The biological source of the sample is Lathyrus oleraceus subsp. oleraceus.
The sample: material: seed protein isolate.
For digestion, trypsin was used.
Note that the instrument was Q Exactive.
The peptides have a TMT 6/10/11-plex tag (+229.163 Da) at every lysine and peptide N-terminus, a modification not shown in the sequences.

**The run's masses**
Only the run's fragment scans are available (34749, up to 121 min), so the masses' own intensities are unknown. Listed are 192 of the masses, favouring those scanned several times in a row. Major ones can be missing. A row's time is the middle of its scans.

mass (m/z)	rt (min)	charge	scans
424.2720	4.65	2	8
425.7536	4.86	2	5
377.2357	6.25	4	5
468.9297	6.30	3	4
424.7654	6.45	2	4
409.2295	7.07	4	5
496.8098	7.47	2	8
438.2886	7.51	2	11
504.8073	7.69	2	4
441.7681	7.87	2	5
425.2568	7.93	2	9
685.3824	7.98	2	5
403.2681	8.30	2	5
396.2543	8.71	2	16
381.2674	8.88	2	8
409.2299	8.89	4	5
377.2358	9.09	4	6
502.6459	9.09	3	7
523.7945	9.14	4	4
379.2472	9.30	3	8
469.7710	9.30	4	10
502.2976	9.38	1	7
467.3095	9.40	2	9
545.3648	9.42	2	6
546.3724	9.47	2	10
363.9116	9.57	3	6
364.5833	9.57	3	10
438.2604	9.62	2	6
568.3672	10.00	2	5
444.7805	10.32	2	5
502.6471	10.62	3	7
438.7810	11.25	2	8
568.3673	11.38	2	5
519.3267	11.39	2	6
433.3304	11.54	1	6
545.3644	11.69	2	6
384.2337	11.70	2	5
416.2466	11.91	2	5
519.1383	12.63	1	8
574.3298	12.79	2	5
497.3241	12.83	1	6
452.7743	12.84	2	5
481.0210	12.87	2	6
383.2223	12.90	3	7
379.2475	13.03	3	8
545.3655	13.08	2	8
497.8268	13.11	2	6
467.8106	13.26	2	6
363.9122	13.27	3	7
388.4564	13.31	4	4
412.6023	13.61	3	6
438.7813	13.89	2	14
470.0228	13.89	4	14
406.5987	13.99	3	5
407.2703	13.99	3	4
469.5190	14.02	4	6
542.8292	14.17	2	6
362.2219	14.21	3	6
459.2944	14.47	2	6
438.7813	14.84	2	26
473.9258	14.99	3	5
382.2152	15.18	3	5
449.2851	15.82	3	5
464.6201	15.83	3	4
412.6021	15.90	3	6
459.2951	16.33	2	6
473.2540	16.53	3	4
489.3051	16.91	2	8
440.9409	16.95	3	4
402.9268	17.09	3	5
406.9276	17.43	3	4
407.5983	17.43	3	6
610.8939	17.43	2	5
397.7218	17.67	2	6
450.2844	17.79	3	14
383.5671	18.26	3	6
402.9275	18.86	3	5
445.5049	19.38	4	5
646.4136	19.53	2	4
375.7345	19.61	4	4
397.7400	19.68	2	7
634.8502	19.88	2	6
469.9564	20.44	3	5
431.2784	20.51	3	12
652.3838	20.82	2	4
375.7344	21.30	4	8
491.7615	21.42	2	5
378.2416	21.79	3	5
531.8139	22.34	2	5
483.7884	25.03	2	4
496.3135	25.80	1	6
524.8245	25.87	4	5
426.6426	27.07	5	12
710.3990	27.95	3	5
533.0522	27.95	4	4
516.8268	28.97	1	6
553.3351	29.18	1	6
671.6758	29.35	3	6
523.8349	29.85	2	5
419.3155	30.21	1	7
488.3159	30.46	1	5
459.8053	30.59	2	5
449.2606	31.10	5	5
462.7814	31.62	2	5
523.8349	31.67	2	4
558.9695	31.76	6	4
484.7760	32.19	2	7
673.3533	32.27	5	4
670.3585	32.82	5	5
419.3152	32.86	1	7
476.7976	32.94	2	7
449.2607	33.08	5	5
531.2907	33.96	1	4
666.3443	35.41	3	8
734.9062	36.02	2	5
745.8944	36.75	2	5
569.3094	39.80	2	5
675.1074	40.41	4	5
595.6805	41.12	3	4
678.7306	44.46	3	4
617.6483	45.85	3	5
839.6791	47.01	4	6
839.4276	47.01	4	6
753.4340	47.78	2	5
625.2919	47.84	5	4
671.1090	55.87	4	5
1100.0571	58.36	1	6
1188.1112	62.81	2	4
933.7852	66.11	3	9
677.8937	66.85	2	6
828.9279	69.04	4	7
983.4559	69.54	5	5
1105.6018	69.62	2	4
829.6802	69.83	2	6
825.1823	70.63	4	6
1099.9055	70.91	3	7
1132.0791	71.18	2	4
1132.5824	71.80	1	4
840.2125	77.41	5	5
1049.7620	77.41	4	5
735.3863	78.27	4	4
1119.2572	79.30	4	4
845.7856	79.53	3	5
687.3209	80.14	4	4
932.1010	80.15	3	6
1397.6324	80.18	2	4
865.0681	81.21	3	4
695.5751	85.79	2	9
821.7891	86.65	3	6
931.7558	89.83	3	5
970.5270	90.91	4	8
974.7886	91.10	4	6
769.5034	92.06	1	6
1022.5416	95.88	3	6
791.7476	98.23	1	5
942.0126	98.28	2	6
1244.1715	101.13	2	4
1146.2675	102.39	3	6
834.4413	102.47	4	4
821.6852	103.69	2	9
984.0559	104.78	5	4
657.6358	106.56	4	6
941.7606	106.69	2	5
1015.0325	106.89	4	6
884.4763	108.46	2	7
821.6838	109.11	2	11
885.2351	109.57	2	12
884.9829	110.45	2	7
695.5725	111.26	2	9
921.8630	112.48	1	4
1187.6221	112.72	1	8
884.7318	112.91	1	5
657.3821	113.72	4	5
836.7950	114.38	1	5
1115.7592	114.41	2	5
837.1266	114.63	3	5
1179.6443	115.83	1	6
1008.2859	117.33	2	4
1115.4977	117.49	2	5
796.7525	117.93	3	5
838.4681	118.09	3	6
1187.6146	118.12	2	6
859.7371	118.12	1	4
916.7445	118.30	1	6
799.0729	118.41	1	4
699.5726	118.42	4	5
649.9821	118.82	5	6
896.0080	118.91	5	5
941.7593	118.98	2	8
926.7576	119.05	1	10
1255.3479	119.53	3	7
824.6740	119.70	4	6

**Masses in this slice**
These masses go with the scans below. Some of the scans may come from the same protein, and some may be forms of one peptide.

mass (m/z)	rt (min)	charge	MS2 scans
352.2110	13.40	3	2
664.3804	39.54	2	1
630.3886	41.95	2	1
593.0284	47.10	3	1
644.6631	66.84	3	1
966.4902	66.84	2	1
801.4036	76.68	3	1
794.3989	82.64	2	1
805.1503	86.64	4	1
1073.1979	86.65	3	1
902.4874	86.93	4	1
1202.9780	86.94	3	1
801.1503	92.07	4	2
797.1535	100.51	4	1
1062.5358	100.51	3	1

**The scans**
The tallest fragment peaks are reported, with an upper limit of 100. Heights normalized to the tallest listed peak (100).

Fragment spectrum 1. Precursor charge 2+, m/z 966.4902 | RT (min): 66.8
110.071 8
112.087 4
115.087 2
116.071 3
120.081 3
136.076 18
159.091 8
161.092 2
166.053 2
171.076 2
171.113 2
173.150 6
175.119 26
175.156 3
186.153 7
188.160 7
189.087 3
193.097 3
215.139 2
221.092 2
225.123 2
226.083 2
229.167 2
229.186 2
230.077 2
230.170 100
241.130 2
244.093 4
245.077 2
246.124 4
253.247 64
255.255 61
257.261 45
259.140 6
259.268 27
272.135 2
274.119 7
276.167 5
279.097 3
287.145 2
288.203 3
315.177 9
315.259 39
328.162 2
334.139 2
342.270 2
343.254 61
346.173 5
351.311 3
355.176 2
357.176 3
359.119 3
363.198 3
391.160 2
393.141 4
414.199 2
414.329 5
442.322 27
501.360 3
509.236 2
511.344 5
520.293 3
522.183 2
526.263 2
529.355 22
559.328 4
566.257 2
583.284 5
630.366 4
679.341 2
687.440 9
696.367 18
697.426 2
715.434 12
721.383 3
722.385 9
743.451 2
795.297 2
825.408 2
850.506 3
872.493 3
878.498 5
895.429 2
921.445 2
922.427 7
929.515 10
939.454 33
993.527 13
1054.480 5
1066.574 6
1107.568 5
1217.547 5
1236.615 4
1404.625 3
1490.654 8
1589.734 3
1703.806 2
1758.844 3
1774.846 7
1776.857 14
Ions assigned: intact tag = 230.170, b1+ = 343.254, a1+ = 315.259, y8+ = 939.454, b2+ = 442.322, y1+ = 175.119, b3+ = 529.355, imm Y = 136.076, y6+ = 696.367, b6+ = 993.527, b4+ = 715.434, a4+ = 687.440, y12+ = 1490.654, imm W = 159.091, y8-NH3+ = 922.427, internal SW = 274.119, y2-NH3+ = 259.140, y10+ = 1217.547, a2+ = 414.329, y3-NH3+ = 346.173, y2+ = 276.167, y9+ = 1054.480, y5+ = 583.284, b3-H2O+ = 511.344, b7+ = 1107.568, b5+ = 878.498, internal NE = 244.093, internal SW-CO = 246.124, imm R-NH3 = 112.087, b8+ = 1236.615, internal YDN = 393.141, y13+ = 1589.734, internal GY-CO = 193.097, y3+ = 363.198, a3+ = 501.360, internal DNE = 359.119, internal NEL = 357.176, internal YD = 279.097, a5+ = 850.506, internal ST = 189.087, b4-H2O+ = 697.426, internal YDNE = 522.183, y4+ = 526.263, internal DN = 230.077, y6-NH3+ = 679.341, internal NELG = 414.199, y5-NH3+ = 566.257, internal NE-H2O = 226.083, y8-H2O+ = 921.445, y4-NH3+ = 509.236, y7+ = 825.408, internal GY = 221.092, internal LG = 171.113, internal ST-H2O = 171.076, internal ST-CO = 161.092
Proposed sequence: LVSWYDNELGYSTR, 0.99

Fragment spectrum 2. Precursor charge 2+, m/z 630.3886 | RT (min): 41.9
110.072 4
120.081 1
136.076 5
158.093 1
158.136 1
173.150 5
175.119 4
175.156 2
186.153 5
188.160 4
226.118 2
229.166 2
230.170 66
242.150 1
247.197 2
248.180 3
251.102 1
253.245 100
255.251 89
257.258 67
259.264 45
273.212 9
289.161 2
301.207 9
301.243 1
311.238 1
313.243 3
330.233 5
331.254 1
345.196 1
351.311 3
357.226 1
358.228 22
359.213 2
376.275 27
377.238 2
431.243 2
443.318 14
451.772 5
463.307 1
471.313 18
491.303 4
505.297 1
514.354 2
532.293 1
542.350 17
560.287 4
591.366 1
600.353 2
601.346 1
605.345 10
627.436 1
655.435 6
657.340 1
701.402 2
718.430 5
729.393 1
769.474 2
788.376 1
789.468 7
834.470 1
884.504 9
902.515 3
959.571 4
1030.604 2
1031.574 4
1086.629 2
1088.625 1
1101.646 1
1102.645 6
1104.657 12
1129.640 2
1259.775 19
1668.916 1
Ions assigned: intact tag = 230.170, y1+ = 376.275, b2+ = 358.228, precursor+ = 1259.775, b3+ = 471.313, b4+ = 542.350, a3+ = 443.318, y3+ = 605.345, b1+ = 301.207, b7+ = 884.504, a1+ = 273.212, y5+ = 789.468, b5+ = 655.435, y4+ = 718.430, a2+ = 330.233, y2+ = 491.303, y7+ = 959.571, b6+ = 769.474, a4+ = 514.354, y4-NH3+ = 701.402, a5+ = 627.436, internal GIA = 242.150
Proposed sequence: AGIALNDK, 0.99

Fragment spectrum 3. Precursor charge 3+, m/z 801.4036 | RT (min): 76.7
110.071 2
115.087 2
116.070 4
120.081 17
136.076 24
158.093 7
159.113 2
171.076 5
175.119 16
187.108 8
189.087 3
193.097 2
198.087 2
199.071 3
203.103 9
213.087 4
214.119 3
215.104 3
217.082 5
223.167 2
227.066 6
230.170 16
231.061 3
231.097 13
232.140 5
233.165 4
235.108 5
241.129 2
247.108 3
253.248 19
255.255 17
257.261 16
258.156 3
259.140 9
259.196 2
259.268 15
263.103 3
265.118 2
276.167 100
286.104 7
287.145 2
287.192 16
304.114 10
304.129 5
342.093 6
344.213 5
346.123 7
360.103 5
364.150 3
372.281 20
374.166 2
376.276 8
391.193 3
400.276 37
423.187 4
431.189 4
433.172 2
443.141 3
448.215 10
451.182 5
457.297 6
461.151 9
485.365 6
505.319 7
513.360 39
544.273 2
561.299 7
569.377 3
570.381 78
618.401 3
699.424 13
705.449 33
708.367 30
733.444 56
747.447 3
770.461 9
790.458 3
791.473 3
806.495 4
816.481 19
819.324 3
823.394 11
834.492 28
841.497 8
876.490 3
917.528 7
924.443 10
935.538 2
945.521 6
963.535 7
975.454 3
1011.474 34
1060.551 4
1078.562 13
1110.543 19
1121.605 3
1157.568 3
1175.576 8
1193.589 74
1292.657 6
Ions assigned: y2+ = 276.167, b4+ = 570.381, b9+ = 1193.589, b5+ = 733.444, b3+ = 513.360, b2+ = 400.276, y9+ = 1011.474, a5+ = 705.449, y6+ = 708.367, b6+ = 834.492, imm Y = 136.076, a2+ = 372.281, y10+ = 1110.543, b6-H2O+ = 816.481, imm F = 120.081, b1+ = 287.192, intact tag = 230.170, y1+ = 175.119, internal TE = 231.097, b8+ = 1078.562, y7+ = 823.394, y8+ = 924.443, y4+ = 448.215, internal STD = 304.114, y2-NH3+ = 259.140, internal TE-CO = 203.103, internal TEDD = 461.151, b9-H2O+ = 1175.576, internal VS = 187.108, y5+ = 561.299, b7+ = 963.535, internal STD-H2O = 286.104, internal TED = 346.123, y1-NH3+ = 158.093, b7-H2O+ = 945.521, a3+ = 485.365, internal EDD-H2O = 342.093, b10+ = 1292.657, internal TD = 217.082, internal GYTE = 451.182, internal EDD = 360.103, internal ST-H2O = 171.076, internal DF-CO = 235.108, b8-H2O+ = 1060.551, a6+ = 806.495, y4-NH3+ = 431.189, internal TE-H2O = 213.087, internal DV = 215.104, internal DD = 231.061, internal DF = 263.103, internal TDF = 364.150, internal ST = 189.087, internal YT-H2O = 247.108, internal TD-H2O = 199.071, y2-H2O+ = 258.156, y3+ = 391.193, y5-NH3+ = 544.273, internal YT = 265.118, a7+ = 935.538, y3-NH3+ = 374.166, a1+ = 259.196, internal VS-CO = 159.113
Proposed sequence: GILGYTEDDVVSTDFIGDTR, 0.99

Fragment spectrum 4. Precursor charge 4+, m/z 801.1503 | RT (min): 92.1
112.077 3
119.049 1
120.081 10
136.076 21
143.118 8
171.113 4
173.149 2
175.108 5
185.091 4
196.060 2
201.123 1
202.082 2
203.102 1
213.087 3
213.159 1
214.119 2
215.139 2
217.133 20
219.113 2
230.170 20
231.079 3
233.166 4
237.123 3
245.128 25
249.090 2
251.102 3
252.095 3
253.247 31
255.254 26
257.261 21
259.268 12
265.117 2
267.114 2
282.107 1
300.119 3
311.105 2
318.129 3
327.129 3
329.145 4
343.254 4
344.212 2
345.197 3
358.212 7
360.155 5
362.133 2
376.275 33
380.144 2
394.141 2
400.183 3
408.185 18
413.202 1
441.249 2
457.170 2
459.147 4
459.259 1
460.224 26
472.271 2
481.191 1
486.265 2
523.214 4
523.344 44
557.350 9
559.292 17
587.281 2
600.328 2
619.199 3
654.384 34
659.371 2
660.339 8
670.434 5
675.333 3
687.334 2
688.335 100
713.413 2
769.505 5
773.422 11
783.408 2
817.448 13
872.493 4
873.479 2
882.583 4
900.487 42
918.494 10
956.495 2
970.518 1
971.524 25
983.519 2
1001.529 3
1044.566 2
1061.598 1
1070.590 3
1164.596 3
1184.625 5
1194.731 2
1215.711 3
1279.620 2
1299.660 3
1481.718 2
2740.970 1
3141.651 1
Ions assigned: b4+ = 688.335, y2+ = 523.344, b6+ = 900.487, y3+ = 654.384, y1+ = 376.275, b2+ = 460.224, b7+ = 971.524, internal PF = 245.128, imm Y = 136.076, intact tag = 230.170, internal PF-CO = 217.133, b3+ = 559.292, y4+ = 817.448, y5+ = 918.494, imm F = 120.081, internal VA-CO = 143.118, a4+ = 660.339, internal PFI = 358.212, b9+ = 1184.625, internal TT-CO = 175.108, internal DPF = 360.155, internal VA = 171.113, a6+ = 872.493, internal DP-CO = 185.091, internal VND = 329.145, internal DP = 213.087, internal PFITTD = 675.333, internal M[+15.9949]T-H2O = 231.079, internal TY-CO = 237.123, internal NDP = 327.129, internal AVND = 400.183, y7-CH4SO+ = 1164.596, b1+ = 345.197, y6-CH4SO+ = 1001.529, internal TTD = 318.129, b10+ = 1299.660, internal TTD-H2O = 300.119, b8+ = 1070.590, internal VN = 214.119, internal TY = 265.117, internal YM[+15.9949] = 311.105, internal M[+15.9949]T = 249.090, y8-CH4SO+ = 1279.620, b5-H2O+ = 783.408, internal IT = 215.139, y10-CH4SO+ = 1481.718, internal TDY = 380.144, internal TDY-H2O = 362.133, internal LV = 213.159, internal PFIT = 459.259, internal TT = 203.102, internal TTDY = 481.191
Proposed sequence: DDVELVAVNDPFITTDYM[+15.9949]TYMFK, 0.99

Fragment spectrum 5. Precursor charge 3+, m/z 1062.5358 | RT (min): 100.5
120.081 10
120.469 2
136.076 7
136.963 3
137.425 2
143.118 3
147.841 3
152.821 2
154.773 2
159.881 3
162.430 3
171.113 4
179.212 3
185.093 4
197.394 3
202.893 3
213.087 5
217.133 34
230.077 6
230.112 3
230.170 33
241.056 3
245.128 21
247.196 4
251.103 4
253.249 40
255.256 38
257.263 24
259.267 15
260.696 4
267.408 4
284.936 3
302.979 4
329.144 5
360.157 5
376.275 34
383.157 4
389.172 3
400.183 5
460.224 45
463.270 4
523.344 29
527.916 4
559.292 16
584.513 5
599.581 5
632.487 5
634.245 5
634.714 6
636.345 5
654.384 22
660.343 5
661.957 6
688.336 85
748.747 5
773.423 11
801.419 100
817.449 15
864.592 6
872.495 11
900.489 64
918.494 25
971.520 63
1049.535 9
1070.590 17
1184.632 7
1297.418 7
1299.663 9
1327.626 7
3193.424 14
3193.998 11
Against scan 4, the neutral mass is about 15.99 Da lighter. The peaks in common include that scan's b8+, b9+, b10+, y1+, y2+, y3+, y4+ and y5+.
Ions assigned: b5+ = 801.419, b4+ = 688.336, b6+ = 900.489, b7+ = 971.520, b2+ = 460.224, y1+ = 376.275, internal PF-CO = 217.133, intact tag = 230.170, y2+ = 523.344, y5+ = 918.494, y3+ = 654.384, internal PF = 245.128, b8+ = 1070.590, b3+ = 559.292, y4+ = 817.449, a5+ = 773.423, a6+ = 872.495, imm F = 120.081, y6+ = 1049.535, b10+ = 1299.663, b9+ = 1184.632, y8+ = 1327.626, imm Y = 136.076, internal ND = 230.077, a4+ = 660.343, internal DP = 213.087, internal AVND = 400.183, internal VND = 329.144, internal DPF = 360.157, internal DP-CO = 185.093, internal VA = 171.113, internal VA-CO = 143.118
Proposed sequence: DDVELVAVNDPFITTDYMTYMFK, 0.99

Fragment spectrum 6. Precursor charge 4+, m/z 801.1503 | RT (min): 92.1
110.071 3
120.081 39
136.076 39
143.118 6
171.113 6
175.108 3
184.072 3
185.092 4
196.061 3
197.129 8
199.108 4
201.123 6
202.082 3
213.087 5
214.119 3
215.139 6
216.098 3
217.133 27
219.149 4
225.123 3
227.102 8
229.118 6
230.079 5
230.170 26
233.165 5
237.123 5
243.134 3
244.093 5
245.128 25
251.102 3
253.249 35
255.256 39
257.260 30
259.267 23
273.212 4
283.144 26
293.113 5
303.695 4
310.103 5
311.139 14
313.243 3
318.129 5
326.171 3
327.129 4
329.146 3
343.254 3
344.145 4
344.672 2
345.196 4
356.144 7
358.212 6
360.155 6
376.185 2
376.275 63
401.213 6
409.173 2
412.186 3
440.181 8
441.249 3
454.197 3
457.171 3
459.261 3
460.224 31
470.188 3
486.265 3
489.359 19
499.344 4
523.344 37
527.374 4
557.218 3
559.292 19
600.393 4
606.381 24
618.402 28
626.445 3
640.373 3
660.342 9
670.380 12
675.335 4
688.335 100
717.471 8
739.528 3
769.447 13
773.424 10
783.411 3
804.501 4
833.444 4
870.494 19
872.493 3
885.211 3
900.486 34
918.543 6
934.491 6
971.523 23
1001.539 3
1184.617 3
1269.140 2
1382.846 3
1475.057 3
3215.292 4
The same precursor as scan 4 and at about the same time. A modification may sit on another residue here, which would move the fragments between the two sites. Shared peaks include scan 4's b1+, b2+, b3+, b4+, b6+, b7+, y1+ and y2+.
Ions assigned: b4+ = 688.335, y1+ = 376.275, imm F = 120.081, imm Y = 136.076, y2+ = 523.344, b6+ = 900.486, b2+ = 460.224, intact tag = 230.170, y3-CH4SO+ = 606.381, b7+ = 971.523, b3+ = 559.292, y5-CH4SO+ = 870.494, y4-CH4SO+ = 769.447, y3+ = 670.380, a4+ = 660.342, internal DPF = 360.155, y5+ = 934.491, internal PFI = 358.212, internal TTD = 318.129, internal DVE = 344.145, internal NDP = 327.129, b1+ = 345.196, y4+ = 833.444, internal PFITTD = 675.335, y6-CH4SO+ = 1001.539, internal VND = 329.146, internal PFIT = 459.261, b5-H2O+ = 783.411, a6+ = 872.493
Proposed sequence: DDVELVAVNDPFITTDYMTYM[+15.9949]FK, 0.99

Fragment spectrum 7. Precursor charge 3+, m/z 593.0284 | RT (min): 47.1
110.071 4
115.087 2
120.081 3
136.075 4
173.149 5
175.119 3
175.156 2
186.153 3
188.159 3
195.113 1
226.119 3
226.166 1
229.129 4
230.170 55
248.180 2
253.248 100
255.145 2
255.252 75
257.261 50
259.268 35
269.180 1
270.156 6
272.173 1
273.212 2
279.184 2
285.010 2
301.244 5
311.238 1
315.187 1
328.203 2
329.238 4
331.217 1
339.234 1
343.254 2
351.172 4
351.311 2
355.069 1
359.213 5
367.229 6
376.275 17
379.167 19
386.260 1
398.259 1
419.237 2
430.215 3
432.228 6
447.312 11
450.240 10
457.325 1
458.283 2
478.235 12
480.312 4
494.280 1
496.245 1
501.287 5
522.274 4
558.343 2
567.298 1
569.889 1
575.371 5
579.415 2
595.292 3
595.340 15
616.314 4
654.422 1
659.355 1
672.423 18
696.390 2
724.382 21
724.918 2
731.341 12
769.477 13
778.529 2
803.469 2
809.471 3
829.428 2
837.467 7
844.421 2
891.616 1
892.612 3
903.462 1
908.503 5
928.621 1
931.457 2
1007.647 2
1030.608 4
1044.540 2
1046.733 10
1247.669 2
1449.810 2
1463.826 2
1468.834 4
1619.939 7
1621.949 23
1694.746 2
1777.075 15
Ions assigned: intact tag = 230.170, y1+ = 376.275, precursor+ = 1777.075, b5+ = 731.341, y5+ = 1046.733, b3+ = 501.287, a1+ = 301.244, b4+ = 616.314, b1+ = 329.238, b6+ = 844.421, b7+ = 931.457, y9++ = 724.918, b8+ = 1044.540, a7+ = 903.462, b2+ = 386.260
Proposed sequence: VGDDDLSLKK, 0.90

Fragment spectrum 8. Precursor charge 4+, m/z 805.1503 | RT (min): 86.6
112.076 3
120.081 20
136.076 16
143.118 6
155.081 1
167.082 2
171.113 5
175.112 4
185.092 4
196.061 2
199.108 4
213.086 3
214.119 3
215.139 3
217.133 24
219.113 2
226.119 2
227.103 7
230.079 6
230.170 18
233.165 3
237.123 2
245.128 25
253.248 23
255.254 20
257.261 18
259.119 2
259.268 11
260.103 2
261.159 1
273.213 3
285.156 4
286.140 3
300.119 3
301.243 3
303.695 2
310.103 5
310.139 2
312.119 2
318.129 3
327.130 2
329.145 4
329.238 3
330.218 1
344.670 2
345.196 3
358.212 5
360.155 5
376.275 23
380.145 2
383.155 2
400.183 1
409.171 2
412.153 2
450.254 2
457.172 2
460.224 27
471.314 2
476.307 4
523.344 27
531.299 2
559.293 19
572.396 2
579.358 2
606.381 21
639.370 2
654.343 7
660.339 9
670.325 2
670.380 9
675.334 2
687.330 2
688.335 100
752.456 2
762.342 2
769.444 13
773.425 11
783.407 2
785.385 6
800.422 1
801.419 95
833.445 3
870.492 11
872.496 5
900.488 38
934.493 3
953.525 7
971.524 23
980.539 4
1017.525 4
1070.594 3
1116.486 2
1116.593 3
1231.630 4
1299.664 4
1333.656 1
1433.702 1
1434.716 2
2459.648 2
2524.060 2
Relative to scan 4, the neutral mass is about 16.00 Da heavier. The peaks in common include that scan's b3+, b4+, b6+, b7+, b8+, b10+, y1+ and y2+. Moved by the same mass: that scan's y3+ to 670.380, y4+ to 833.445, y5+ to 934.493.
Ions assigned: b4+ = 688.335, b5+ = 801.419, b6+ = 900.488, b2+ = 460.224, y2+ = 523.344, internal PF = 245.128, internal PF-CO = 217.133, b7+ = 971.524, y1+ = 376.275, y3-CH4SO+ = 606.381, imm F = 120.081, b3+ = 559.293, intact tag = 230.170, imm Y = 136.076, y4-CH4SO+ = 769.444, a5+ = 773.425, y5-CH4SO+ = 870.492, a4+ = 660.339, y3+ = 670.380, internal VA-CO = 143.118, internal ND = 230.079, a6+ = 872.496, internal DPF = 360.155, internal VA = 171.113, internal PFI = 358.212, internal VND = 329.145, y6-CH4SO+ = 1017.525, internal AVN = 285.156, internal DP-CO = 185.092, b10+ = 1299.664, y4+ = 833.445, y5+ = 934.493, b1+ = 345.196, internal FI-CO = 233.165, b8+ = 1070.594, internal DP = 213.086, internal TTD-H2O = 300.119, internal TTD = 318.129, internal IT = 215.139, internal VN = 214.119, internal PFITTD = 675.334, internal NDP = 327.130, b4-H2O+ = 670.325, internal YM[+15.9949]T = 412.153, internal TDY = 380.145, b5-H2O+ = 783.407, a3+ = 531.299, internal FI = 261.159, internal AVND = 400.183
Proposed sequence: DDVELVAVNDPFITTDYM[+15.9949]TYM[+15.9949]FK, 0.99

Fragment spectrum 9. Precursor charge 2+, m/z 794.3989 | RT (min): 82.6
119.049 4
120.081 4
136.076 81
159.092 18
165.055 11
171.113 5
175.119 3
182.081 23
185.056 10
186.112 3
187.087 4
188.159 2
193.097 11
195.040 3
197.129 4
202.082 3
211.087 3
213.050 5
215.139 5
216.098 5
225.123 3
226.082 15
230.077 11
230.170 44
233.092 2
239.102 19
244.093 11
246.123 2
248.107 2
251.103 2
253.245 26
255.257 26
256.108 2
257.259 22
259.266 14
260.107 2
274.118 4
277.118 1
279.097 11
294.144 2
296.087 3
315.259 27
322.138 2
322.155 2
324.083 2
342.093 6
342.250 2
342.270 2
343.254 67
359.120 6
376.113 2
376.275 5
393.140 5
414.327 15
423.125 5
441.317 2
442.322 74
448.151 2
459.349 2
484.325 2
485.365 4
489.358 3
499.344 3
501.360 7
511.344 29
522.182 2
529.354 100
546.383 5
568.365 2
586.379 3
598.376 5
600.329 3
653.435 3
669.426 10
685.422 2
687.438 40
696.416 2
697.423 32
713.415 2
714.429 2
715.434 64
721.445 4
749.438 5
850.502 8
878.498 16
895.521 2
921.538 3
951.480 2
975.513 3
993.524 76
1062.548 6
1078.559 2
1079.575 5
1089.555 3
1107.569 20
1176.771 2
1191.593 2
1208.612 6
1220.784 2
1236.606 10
Compared with scan 1, the neutral mass is about 344.18 Da lighter. The peaks in common include that scan's b1+, b2+, b3+, b4+, b5+, b6+, b7+ and b8+. Moved by the same mass: that scan's y4+ to 182.081 (y1+ here), y5+ to 239.102 (y2+ here).
Ions assigned: b3+ = 529.354, imm Y = 136.076, b6+ = 993.524, b2+ = 442.322, b1+ = 343.254, b4+ = 715.434, intact tag = 230.170, a4+ = 687.438, b4-H2O+ = 697.423, b3-H2O+ = 511.344, a1+ = 315.259, y1+ = 182.081, b7+ = 1107.569, y2+ = 239.102, imm W = 159.092, b5+ = 878.498, a2+ = 414.327, internal NE-H2O = 226.082, internal NE = 244.093, internal DN = 230.077, internal YD = 279.097, b8+ = 1236.606, a5+ = 850.502, a3+ = 501.360, internal DNE = 359.120, a8+ = 1208.612, internal LG = 171.113, a7+ = 1079.575, internal YDN = 393.140, internal NE-CO = 216.098, internal SW = 274.118, b7-H2O+ = 1089.555, b6-H2O+ = 975.513, internal DN-CO = 202.082, internal SW-CO = 246.123, internal YD-CO = 251.103, internal YDNE = 522.182, internal SW-H2O = 256.108
Proposed sequence: LVSWYDNELGY, 0.99

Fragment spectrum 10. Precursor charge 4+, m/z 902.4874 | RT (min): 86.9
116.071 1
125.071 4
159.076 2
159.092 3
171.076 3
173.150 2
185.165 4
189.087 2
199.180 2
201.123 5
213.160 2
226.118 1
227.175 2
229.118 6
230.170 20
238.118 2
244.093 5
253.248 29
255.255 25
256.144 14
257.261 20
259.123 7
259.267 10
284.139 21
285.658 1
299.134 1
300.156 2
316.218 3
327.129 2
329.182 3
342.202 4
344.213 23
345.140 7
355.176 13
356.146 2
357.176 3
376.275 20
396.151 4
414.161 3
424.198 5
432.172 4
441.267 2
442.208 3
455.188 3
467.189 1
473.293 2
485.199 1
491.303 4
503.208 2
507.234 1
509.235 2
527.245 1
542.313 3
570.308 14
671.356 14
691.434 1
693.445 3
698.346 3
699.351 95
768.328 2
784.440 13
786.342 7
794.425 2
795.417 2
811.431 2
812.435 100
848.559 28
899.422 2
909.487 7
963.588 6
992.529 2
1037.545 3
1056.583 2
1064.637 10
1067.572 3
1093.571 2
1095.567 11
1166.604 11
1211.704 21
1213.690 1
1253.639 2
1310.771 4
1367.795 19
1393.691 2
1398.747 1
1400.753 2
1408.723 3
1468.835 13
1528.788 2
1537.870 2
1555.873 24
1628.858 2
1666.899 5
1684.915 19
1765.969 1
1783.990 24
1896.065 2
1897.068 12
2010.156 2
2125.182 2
Ions assigned: b5+ = 812.435, b4+ = 699.351, y3+ = 848.559, y12+ = 1783.990, y10+ = 1555.873, b1+ = 344.213, y6+ = 1211.704, internal PW = 284.139, intact tag = 230.170, y1+ = 376.275, y8+ = 1367.795, y11+ = 1684.915, b3+ = 570.308, a4+ = 671.356, internal PW-CO = 256.144, internal PWA = 355.176, a5+ = 784.440, y9+ = 1468.835, y13+ = 1897.068, b7+ = 1095.567, b8+ = 1166.604, y5+ = 1064.637, b6+ = 909.487, internal TGAD = 345.140, internal DI = 229.118, y4+ = 963.588, y11-H2O+ = 1666.899, internal GAD = 244.093, internal DI-CO = 201.123, y7+ = 1310.771, internal DII = 342.202, y2+ = 491.303, internal IV-CO = 185.165, a3+ = 542.313, a1+ = 316.218, a7+ = 1067.572, internal GADI = 357.176, internal PWAS = 442.208, internal ST-H2O = 171.076, imm W = 159.092, internal PEE = 356.146, y15+ = 2125.182, b5-H2O+ = 794.425, internal AS = 159.076, internal IV = 213.160, internal II = 227.175, y14+ = 2010.156, b2+ = 441.267, internal ST = 189.087, b11-H2O+ = 1393.691, b9+ = 1253.639, internal II-CO = 199.180, y10-H2O+ = 1537.870, internal ADI = 300.156, y2-H2O+ = 473.293, y12-H2O+ = 1765.969
Proposed sequence: NPEEIPWASTGADIIVESTGVFTDKDK, 0.99

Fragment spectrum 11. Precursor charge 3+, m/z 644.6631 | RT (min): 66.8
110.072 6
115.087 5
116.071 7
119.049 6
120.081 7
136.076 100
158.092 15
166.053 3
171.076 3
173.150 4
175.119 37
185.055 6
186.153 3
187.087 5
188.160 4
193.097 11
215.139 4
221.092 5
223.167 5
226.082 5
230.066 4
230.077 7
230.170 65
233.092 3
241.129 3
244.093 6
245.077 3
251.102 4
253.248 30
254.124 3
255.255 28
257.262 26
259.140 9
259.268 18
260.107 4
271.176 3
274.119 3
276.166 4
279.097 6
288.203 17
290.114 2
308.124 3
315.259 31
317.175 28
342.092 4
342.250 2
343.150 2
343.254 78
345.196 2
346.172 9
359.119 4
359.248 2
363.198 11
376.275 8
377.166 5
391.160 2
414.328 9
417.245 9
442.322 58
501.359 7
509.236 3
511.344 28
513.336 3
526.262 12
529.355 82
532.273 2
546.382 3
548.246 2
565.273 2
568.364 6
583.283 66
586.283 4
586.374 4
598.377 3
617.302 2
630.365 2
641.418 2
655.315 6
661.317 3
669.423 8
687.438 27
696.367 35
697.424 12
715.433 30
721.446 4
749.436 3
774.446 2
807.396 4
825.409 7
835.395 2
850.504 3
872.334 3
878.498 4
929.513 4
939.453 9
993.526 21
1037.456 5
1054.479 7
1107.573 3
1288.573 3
The same neutral mass as scan 1, in a different charge state and at about the same time. The peaks in common include scan 1's y2+, y3+, y4+, y5+, y6+, y7+, y8+ and y9+.
Ions assigned: imm Y = 136.076, b3+ = 529.355, b1+ = 343.254, y5+ = 583.283, intact tag = 230.170, b2+ = 442.322, y1+ = 175.119, y6+ = 696.367, a1+ = 315.259, b4+ = 715.433, b3-H2O+ = 511.344, a4+ = 687.438, b6+ = 993.526, y1-NH3+ = 158.092, b4-H2O+ = 697.424, y4+ = 526.262, y3+ = 363.198, internal GY-CO = 193.097, a2+ = 414.328, y3-NH3+ = 346.172, y2-NH3+ = 259.140, y8+ = 939.453, a3+ = 501.359, internal DN = 230.077, y7+ = 825.409, y9+ = 1054.479, internal YD = 279.097, internal NE = 244.093, internal GY = 221.092, y9-NH3+ = 1037.456, internal NE-H2O = 226.082, internal YS = 251.102, b5+ = 878.498, y7-H2O+ = 807.396, y2+ = 276.166, internal DNE = 359.119, internal YS-H2O = 233.092, internal SW = 274.119, b7+ = 1107.573, a5+ = 850.504, internal GYS = 308.124, y4-NH3+ = 509.236, y5-H2O+ = 565.273, internal GYS-H2O = 290.114
Proposed sequence: LVSWYDNELGYSTR, 0.99

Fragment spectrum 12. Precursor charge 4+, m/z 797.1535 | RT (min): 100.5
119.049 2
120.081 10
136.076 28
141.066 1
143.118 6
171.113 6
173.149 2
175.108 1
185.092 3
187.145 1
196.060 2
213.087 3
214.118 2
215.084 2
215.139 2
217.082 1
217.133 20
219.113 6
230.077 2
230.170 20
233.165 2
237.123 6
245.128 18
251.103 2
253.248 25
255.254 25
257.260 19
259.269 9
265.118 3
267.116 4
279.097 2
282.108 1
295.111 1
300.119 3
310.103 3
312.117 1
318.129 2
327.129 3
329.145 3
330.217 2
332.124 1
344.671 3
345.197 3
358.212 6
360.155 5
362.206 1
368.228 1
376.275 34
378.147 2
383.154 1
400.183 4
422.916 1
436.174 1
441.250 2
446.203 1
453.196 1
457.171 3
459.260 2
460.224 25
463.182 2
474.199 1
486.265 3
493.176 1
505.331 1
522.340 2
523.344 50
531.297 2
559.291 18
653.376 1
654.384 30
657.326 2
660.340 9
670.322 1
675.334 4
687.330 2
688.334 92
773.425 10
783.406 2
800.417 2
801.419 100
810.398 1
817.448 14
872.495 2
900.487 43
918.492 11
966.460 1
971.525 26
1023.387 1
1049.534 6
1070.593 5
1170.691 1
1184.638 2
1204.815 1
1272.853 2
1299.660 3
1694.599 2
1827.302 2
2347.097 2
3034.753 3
Same neutral mass as scan 5, in a different charge state and at about the same time. Shared peaks include that scan's b9+, b10+, y1+, y2+, y3+, y4+, y5+ and y6+.
Ions assigned: b5+ = 801.419, b4+ = 688.334, y2+ = 523.344, b6+ = 900.487, y1+ = 376.275, y3+ = 654.384, imm Y = 136.076, b7+ = 971.525, b2+ = 460.224, internal PF-CO = 217.133, intact tag = 230.170, internal PF = 245.128, b3+ = 559.291, y4+ = 817.448, y5+ = 918.492, imm F = 120.081, a5+ = 773.425, a4+ = 660.340, internal TY-CO = 237.123, internal PFI = 358.212, internal VA-CO = 143.118, y6+ = 1049.534, internal VA = 171.113, internal DPF = 360.155, b8+ = 1070.593, internal PFITTD = 675.334, internal YM-CO = 267.116, internal AVND = 400.183, internal DP-CO = 185.092, internal VND = 329.145, internal NDP = 327.129, b10+ = 1299.660, b1+ = 345.197, internal TY = 265.118, internal DP = 213.087, internal TTD-H2O = 300.119, internal VN = 214.118, a6+ = 872.495, internal TTD = 318.129, internal ND = 230.077, internal DY-CO = 251.103, y4-NH3+ = 800.417, internal DY = 279.097, internal IT = 215.139, a3+ = 531.297, b9+ = 1184.638, b5-H2O+ = 783.406, internal PFIT = 459.260, b4-H2O+ = 670.322, internal YM = 295.111, internal NDPF = 474.199, internal TD = 217.082, y2-H2O+ = 505.331, internal FIT = 362.206, internal IT-CO = 187.145
Proposed sequence: DDVELVAVNDPFITTDYMTYMFK, 0.99

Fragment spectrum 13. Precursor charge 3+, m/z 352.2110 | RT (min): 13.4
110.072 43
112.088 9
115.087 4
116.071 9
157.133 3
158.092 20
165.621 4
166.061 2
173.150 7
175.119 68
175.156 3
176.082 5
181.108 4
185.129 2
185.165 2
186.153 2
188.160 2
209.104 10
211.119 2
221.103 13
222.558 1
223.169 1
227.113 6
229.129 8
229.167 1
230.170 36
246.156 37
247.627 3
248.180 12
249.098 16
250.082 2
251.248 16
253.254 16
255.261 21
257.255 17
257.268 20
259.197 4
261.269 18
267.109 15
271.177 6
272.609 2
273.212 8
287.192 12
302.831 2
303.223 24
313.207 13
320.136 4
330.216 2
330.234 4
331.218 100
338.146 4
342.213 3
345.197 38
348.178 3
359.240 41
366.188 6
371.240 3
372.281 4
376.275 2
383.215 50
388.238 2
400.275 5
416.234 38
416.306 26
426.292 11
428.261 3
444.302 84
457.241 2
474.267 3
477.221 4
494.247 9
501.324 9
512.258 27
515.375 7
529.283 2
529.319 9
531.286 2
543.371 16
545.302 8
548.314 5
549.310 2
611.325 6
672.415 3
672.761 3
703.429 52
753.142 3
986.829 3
Ions assigned: b1+ = 331.218, b2+ = 444.302, y1+ = 175.119, y3+ = 383.215, imm H = 110.072, y2+ = 246.156, intact tag = 230.170, y4+ = 512.258, a2+ = 416.306, a1+ = 303.223, y1-NH3+ = 158.092, internal EH-H2O = 249.098, b3+ = 543.371, internal EH = 267.109, b2-H2O+ = 426.292, internal HA = 209.104, y4-H2O+ = 494.247, imm R-NH3 = 112.088, y2-NH3+ = 229.129, a3+ = 515.375, y3-NH3+ = 366.188, y5+ = 611.325, internal EHA-H2O = 320.136, internal HA-CO = 181.108, internal EHA = 338.146, y4-H2O++ = 247.627, b4+ = 672.415
Proposed sequence: TLVEHAR, 0.99

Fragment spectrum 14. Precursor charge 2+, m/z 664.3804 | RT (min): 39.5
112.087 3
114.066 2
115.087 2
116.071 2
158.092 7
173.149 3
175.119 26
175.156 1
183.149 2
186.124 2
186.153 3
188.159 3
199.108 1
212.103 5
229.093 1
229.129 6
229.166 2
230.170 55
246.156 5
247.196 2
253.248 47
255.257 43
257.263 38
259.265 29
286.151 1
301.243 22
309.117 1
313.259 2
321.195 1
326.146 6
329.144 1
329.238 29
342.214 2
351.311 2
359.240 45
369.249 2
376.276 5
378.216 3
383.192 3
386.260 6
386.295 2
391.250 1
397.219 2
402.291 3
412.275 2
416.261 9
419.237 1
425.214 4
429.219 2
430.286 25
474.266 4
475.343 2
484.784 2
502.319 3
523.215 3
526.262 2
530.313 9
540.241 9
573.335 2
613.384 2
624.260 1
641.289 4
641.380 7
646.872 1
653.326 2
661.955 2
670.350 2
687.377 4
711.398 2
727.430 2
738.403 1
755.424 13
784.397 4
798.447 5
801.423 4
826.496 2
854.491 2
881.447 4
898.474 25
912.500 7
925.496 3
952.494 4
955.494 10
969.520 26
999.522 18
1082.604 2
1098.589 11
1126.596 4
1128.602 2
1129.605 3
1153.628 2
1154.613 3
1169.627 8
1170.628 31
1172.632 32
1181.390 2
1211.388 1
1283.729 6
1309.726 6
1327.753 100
Ions assigned: precursor+ = 1327.753, intact tag = 230.170, y3+ = 359.240, b1+ = 329.238, b7+ = 969.520, y1+ = 175.119, y8+ = 898.474, b2+ = 430.286, a1+ = 301.243, y9+ = 999.522, b5+ = 755.424, internal PNNVD = 540.241, b4+ = 641.380, y1-NH3+ = 158.092, y2-NH3+ = 229.129, internal PNN = 326.146, y2+ = 246.156, internal PNNV = 425.214, y8-NH3+ = 881.447, b7-NH3+ = 952.494, y6+ = 687.377, y7+ = 801.423, y7-NH3+ = 784.397, y4+ = 474.266, imm R-NH3 = 112.087, a2+ = 402.291, y6-NH3+ = 670.350, b2-H2O+ = 412.275, y5+ = 573.335, y3-NH3+ = 342.214, a6+ = 826.496, a5+ = 727.430, b8+ = 1082.604, a4+ = 613.384, b6+ = 854.491, internal PNNVDI = 653.326, internal NVD = 329.144, b5-NH3+ = 738.403
Proposed sequence: VTPNNVDIAR, 0.99

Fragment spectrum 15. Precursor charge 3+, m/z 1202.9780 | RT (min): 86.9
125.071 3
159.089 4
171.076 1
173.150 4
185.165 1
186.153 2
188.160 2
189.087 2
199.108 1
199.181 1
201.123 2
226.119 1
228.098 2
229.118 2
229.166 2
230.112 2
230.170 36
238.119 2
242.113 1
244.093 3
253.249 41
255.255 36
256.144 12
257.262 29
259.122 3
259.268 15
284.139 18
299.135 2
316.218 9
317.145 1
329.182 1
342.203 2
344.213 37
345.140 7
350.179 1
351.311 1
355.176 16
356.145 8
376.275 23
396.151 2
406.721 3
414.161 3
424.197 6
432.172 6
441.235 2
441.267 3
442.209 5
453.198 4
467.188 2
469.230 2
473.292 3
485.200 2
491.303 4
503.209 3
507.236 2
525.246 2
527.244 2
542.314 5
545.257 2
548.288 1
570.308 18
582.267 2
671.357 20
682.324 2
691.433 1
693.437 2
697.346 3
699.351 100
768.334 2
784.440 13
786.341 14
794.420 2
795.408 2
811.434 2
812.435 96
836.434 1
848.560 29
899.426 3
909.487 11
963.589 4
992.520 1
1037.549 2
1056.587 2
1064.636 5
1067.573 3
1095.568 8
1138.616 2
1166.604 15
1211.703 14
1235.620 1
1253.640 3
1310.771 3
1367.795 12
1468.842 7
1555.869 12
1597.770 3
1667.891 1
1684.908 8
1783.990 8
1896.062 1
Same neutral mass as scan 10, at another charge and at about the same time. Recurring here: scan 10's y5+, y6+, y7+, y8+, y9+, y10+, y11+ and y12+.
Ions assigned: b4+ = 699.351, b5+ = 812.435, b1+ = 344.213, intact tag = 230.170, y3+ = 848.560, y1+ = 376.275, a4+ = 671.357, b3+ = 570.308, internal PW = 284.139, internal PWA = 355.176, b8+ = 1166.604, y6+ = 1211.703, a5+ = 784.440, y8+ = 1367.795, internal PW-CO = 256.144, y10+ = 1555.869, b6+ = 909.487, a1+ = 316.218, internal PEE = 356.145, b7+ = 1095.568, y11+ = 1684.908, y12+ = 1783.990, internal TGAD = 345.140, y9+ = 1468.842, y5+ = 1064.636, a3+ = 542.314, internal PWAS = 442.209, y2+ = 491.303, y4+ = 963.589, imm W = 159.089, y7+ = 1310.771, b13+ = 1597.770, a7+ = 1067.573, internal GAD = 244.093, b9+ = 1253.640, y2-H2O+ = 473.292, b2+ = 441.267, internal DI = 229.118, b5-H2O+ = 794.420, b4-NH3+ = 682.324, internal PEEI = 469.230, internal DI-CO = 201.123, internal TGA = 230.112, internal ST = 189.087, b5-NH3+ = 795.408, a8+ = 1138.616, internal DII = 342.203, internal ST-H2O = 171.076, internal ASTG = 317.145, y11-NH3+ = 1667.891, b9-H2O+ = 1235.620
Proposed sequence: NPEEIPWASTGADIIVESTGVFTDKDK, 0.99

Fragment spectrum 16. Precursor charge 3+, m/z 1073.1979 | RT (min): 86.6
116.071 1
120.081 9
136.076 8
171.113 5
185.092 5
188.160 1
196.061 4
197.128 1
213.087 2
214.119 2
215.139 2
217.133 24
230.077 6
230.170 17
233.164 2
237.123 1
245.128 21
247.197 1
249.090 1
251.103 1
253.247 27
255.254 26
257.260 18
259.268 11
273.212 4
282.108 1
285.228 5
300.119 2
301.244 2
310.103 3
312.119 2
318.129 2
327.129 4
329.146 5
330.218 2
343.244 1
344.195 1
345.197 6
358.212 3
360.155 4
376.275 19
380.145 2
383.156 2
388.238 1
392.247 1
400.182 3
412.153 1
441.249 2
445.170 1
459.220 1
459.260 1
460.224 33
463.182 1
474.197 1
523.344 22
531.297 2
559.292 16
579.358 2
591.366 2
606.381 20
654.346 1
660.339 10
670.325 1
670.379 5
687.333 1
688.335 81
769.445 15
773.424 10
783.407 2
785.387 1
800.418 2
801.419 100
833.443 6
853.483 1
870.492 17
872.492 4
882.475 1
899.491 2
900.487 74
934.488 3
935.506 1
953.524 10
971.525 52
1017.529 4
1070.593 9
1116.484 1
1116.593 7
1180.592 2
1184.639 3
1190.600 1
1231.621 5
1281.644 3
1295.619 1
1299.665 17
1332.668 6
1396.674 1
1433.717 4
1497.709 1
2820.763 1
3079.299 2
The same neutral mass as scan 8, in a different charge state and at about the same time. Recurring here: that scan's b7+, b8+, b10+, y1+, y2+, y3+, y4+ and y5+.
Ions assigned: b5+ = 801.419, b4+ = 688.335, b6+ = 900.487, b7+ = 971.525, b2+ = 460.224, internal PF-CO = 217.133, y2+ = 523.344, internal PF = 245.128, y3-CH4SO+ = 606.381, y1+ = 376.275, y5-CH4SO+ = 870.492, intact tag = 230.170, b10+ = 1299.665, b3+ = 559.292, y4-CH4SO+ = 769.445, a5+ = 773.424, a4+ = 660.339, b8+ = 1070.593, imm F = 120.081, imm Y = 136.076, internal ND = 230.077, y4+ = 833.443, b1+ = 345.197, internal VA = 171.113, y3+ = 670.379, internal DP-CO = 185.092, internal VND = 329.146, a6+ = 872.492, y6-CH4SO+ = 1017.529, internal DPF = 360.155, internal NDP = 327.129, internal PFI = 358.212, y5+ = 934.488, b9+ = 1184.639, internal AVND = 400.182, b10-H2O+ = 1281.644, internal DP = 213.087, y7-CH4SO+ = 1180.592, internal IT = 215.139, internal VN = 214.119, internal TTD-H2O = 300.119, a3+ = 531.297, internal TDY = 380.145, internal TTD = 318.129, b5-H2O+ = 783.407, internal NDPF = 474.197, y9-CH4SO+ = 1396.674, internal PFIT = 459.260, internal M[+15.9949]T = 249.090, b4-H2O+ = 670.325, y8-CH4SO+ = 1295.619, internal IT-H2O = 197.128, y10-CH4SO+ = 1497.709, b6-H2O+ = 882.475, internal YM[+15.9949]T = 412.153
Proposed sequence: DDVELVAVNDPFITTDYM[+15.9949]TYM[+15.9949]FK, 0.99

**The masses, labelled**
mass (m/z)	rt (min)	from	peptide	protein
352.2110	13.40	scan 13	TLVEHAR	Proteasome subunit alpha type (A0A9D4WHI6)
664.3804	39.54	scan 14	VTPNNVDIAR	Proteasome subunit alpha type (A0A9D4WHI6)
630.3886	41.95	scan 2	AGIALNDK	GAPC1
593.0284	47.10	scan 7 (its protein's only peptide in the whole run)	VGDDDLSLKK	NAD(P)-binding domain-containing protein (A0A9D4X7J3) (rests on one peptide)
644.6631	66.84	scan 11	LVSWYDNELGYSTR	GAPC1
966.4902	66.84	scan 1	LVSWYDNELGYSTR	GAPC1
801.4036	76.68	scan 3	GILGYTEDDVVSTDFIGDTR	GAPC1
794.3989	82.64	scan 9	LVSWYDNELGY	GAPC1
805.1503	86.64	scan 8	DDVELVAVNDPFITTDYM[+15.9949]TYM[+15.9949]FK	GAPC1
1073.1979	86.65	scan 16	DDVELVAVNDPFITTDYM[+15.9949]TYM[+15.9949]FK	GAPC1
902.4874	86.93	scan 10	NPEEIPWASTGADIIVESTGVFTDKDK	GAPC1
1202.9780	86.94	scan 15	NPEEIPWASTGADIIVESTGVFTDKDK	GAPC1
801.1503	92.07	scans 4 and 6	DDVELVAVNDPFITTDYMTYM[+15.9949]FK	GAPC1
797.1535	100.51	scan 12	DDVELVAVNDPFITTDYMTYMFK	GAPC1
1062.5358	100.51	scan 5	DDVELVAVNDPFITTDYMTYMFK	GAPC1

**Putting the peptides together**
- Scans 1, 2, 3, 4, 5, 6, 8, 9, 10, 11, 12, 15 and 16: 6 peptides of Glyceraldehyde-3-phosphate dehydrogenase, cytosolic (GAPC1, P34922). These scans cover residues 27-49, 84-110, 275-294, 302-309 and 313-326 of its 338 residues.
- Scans 13 and 14: 2 peptides of Proteasome subunit alpha type (KIW84_066217, A0A9D4WHI6). These scans cover residues 87-93 and 208-217 of its 237 residues.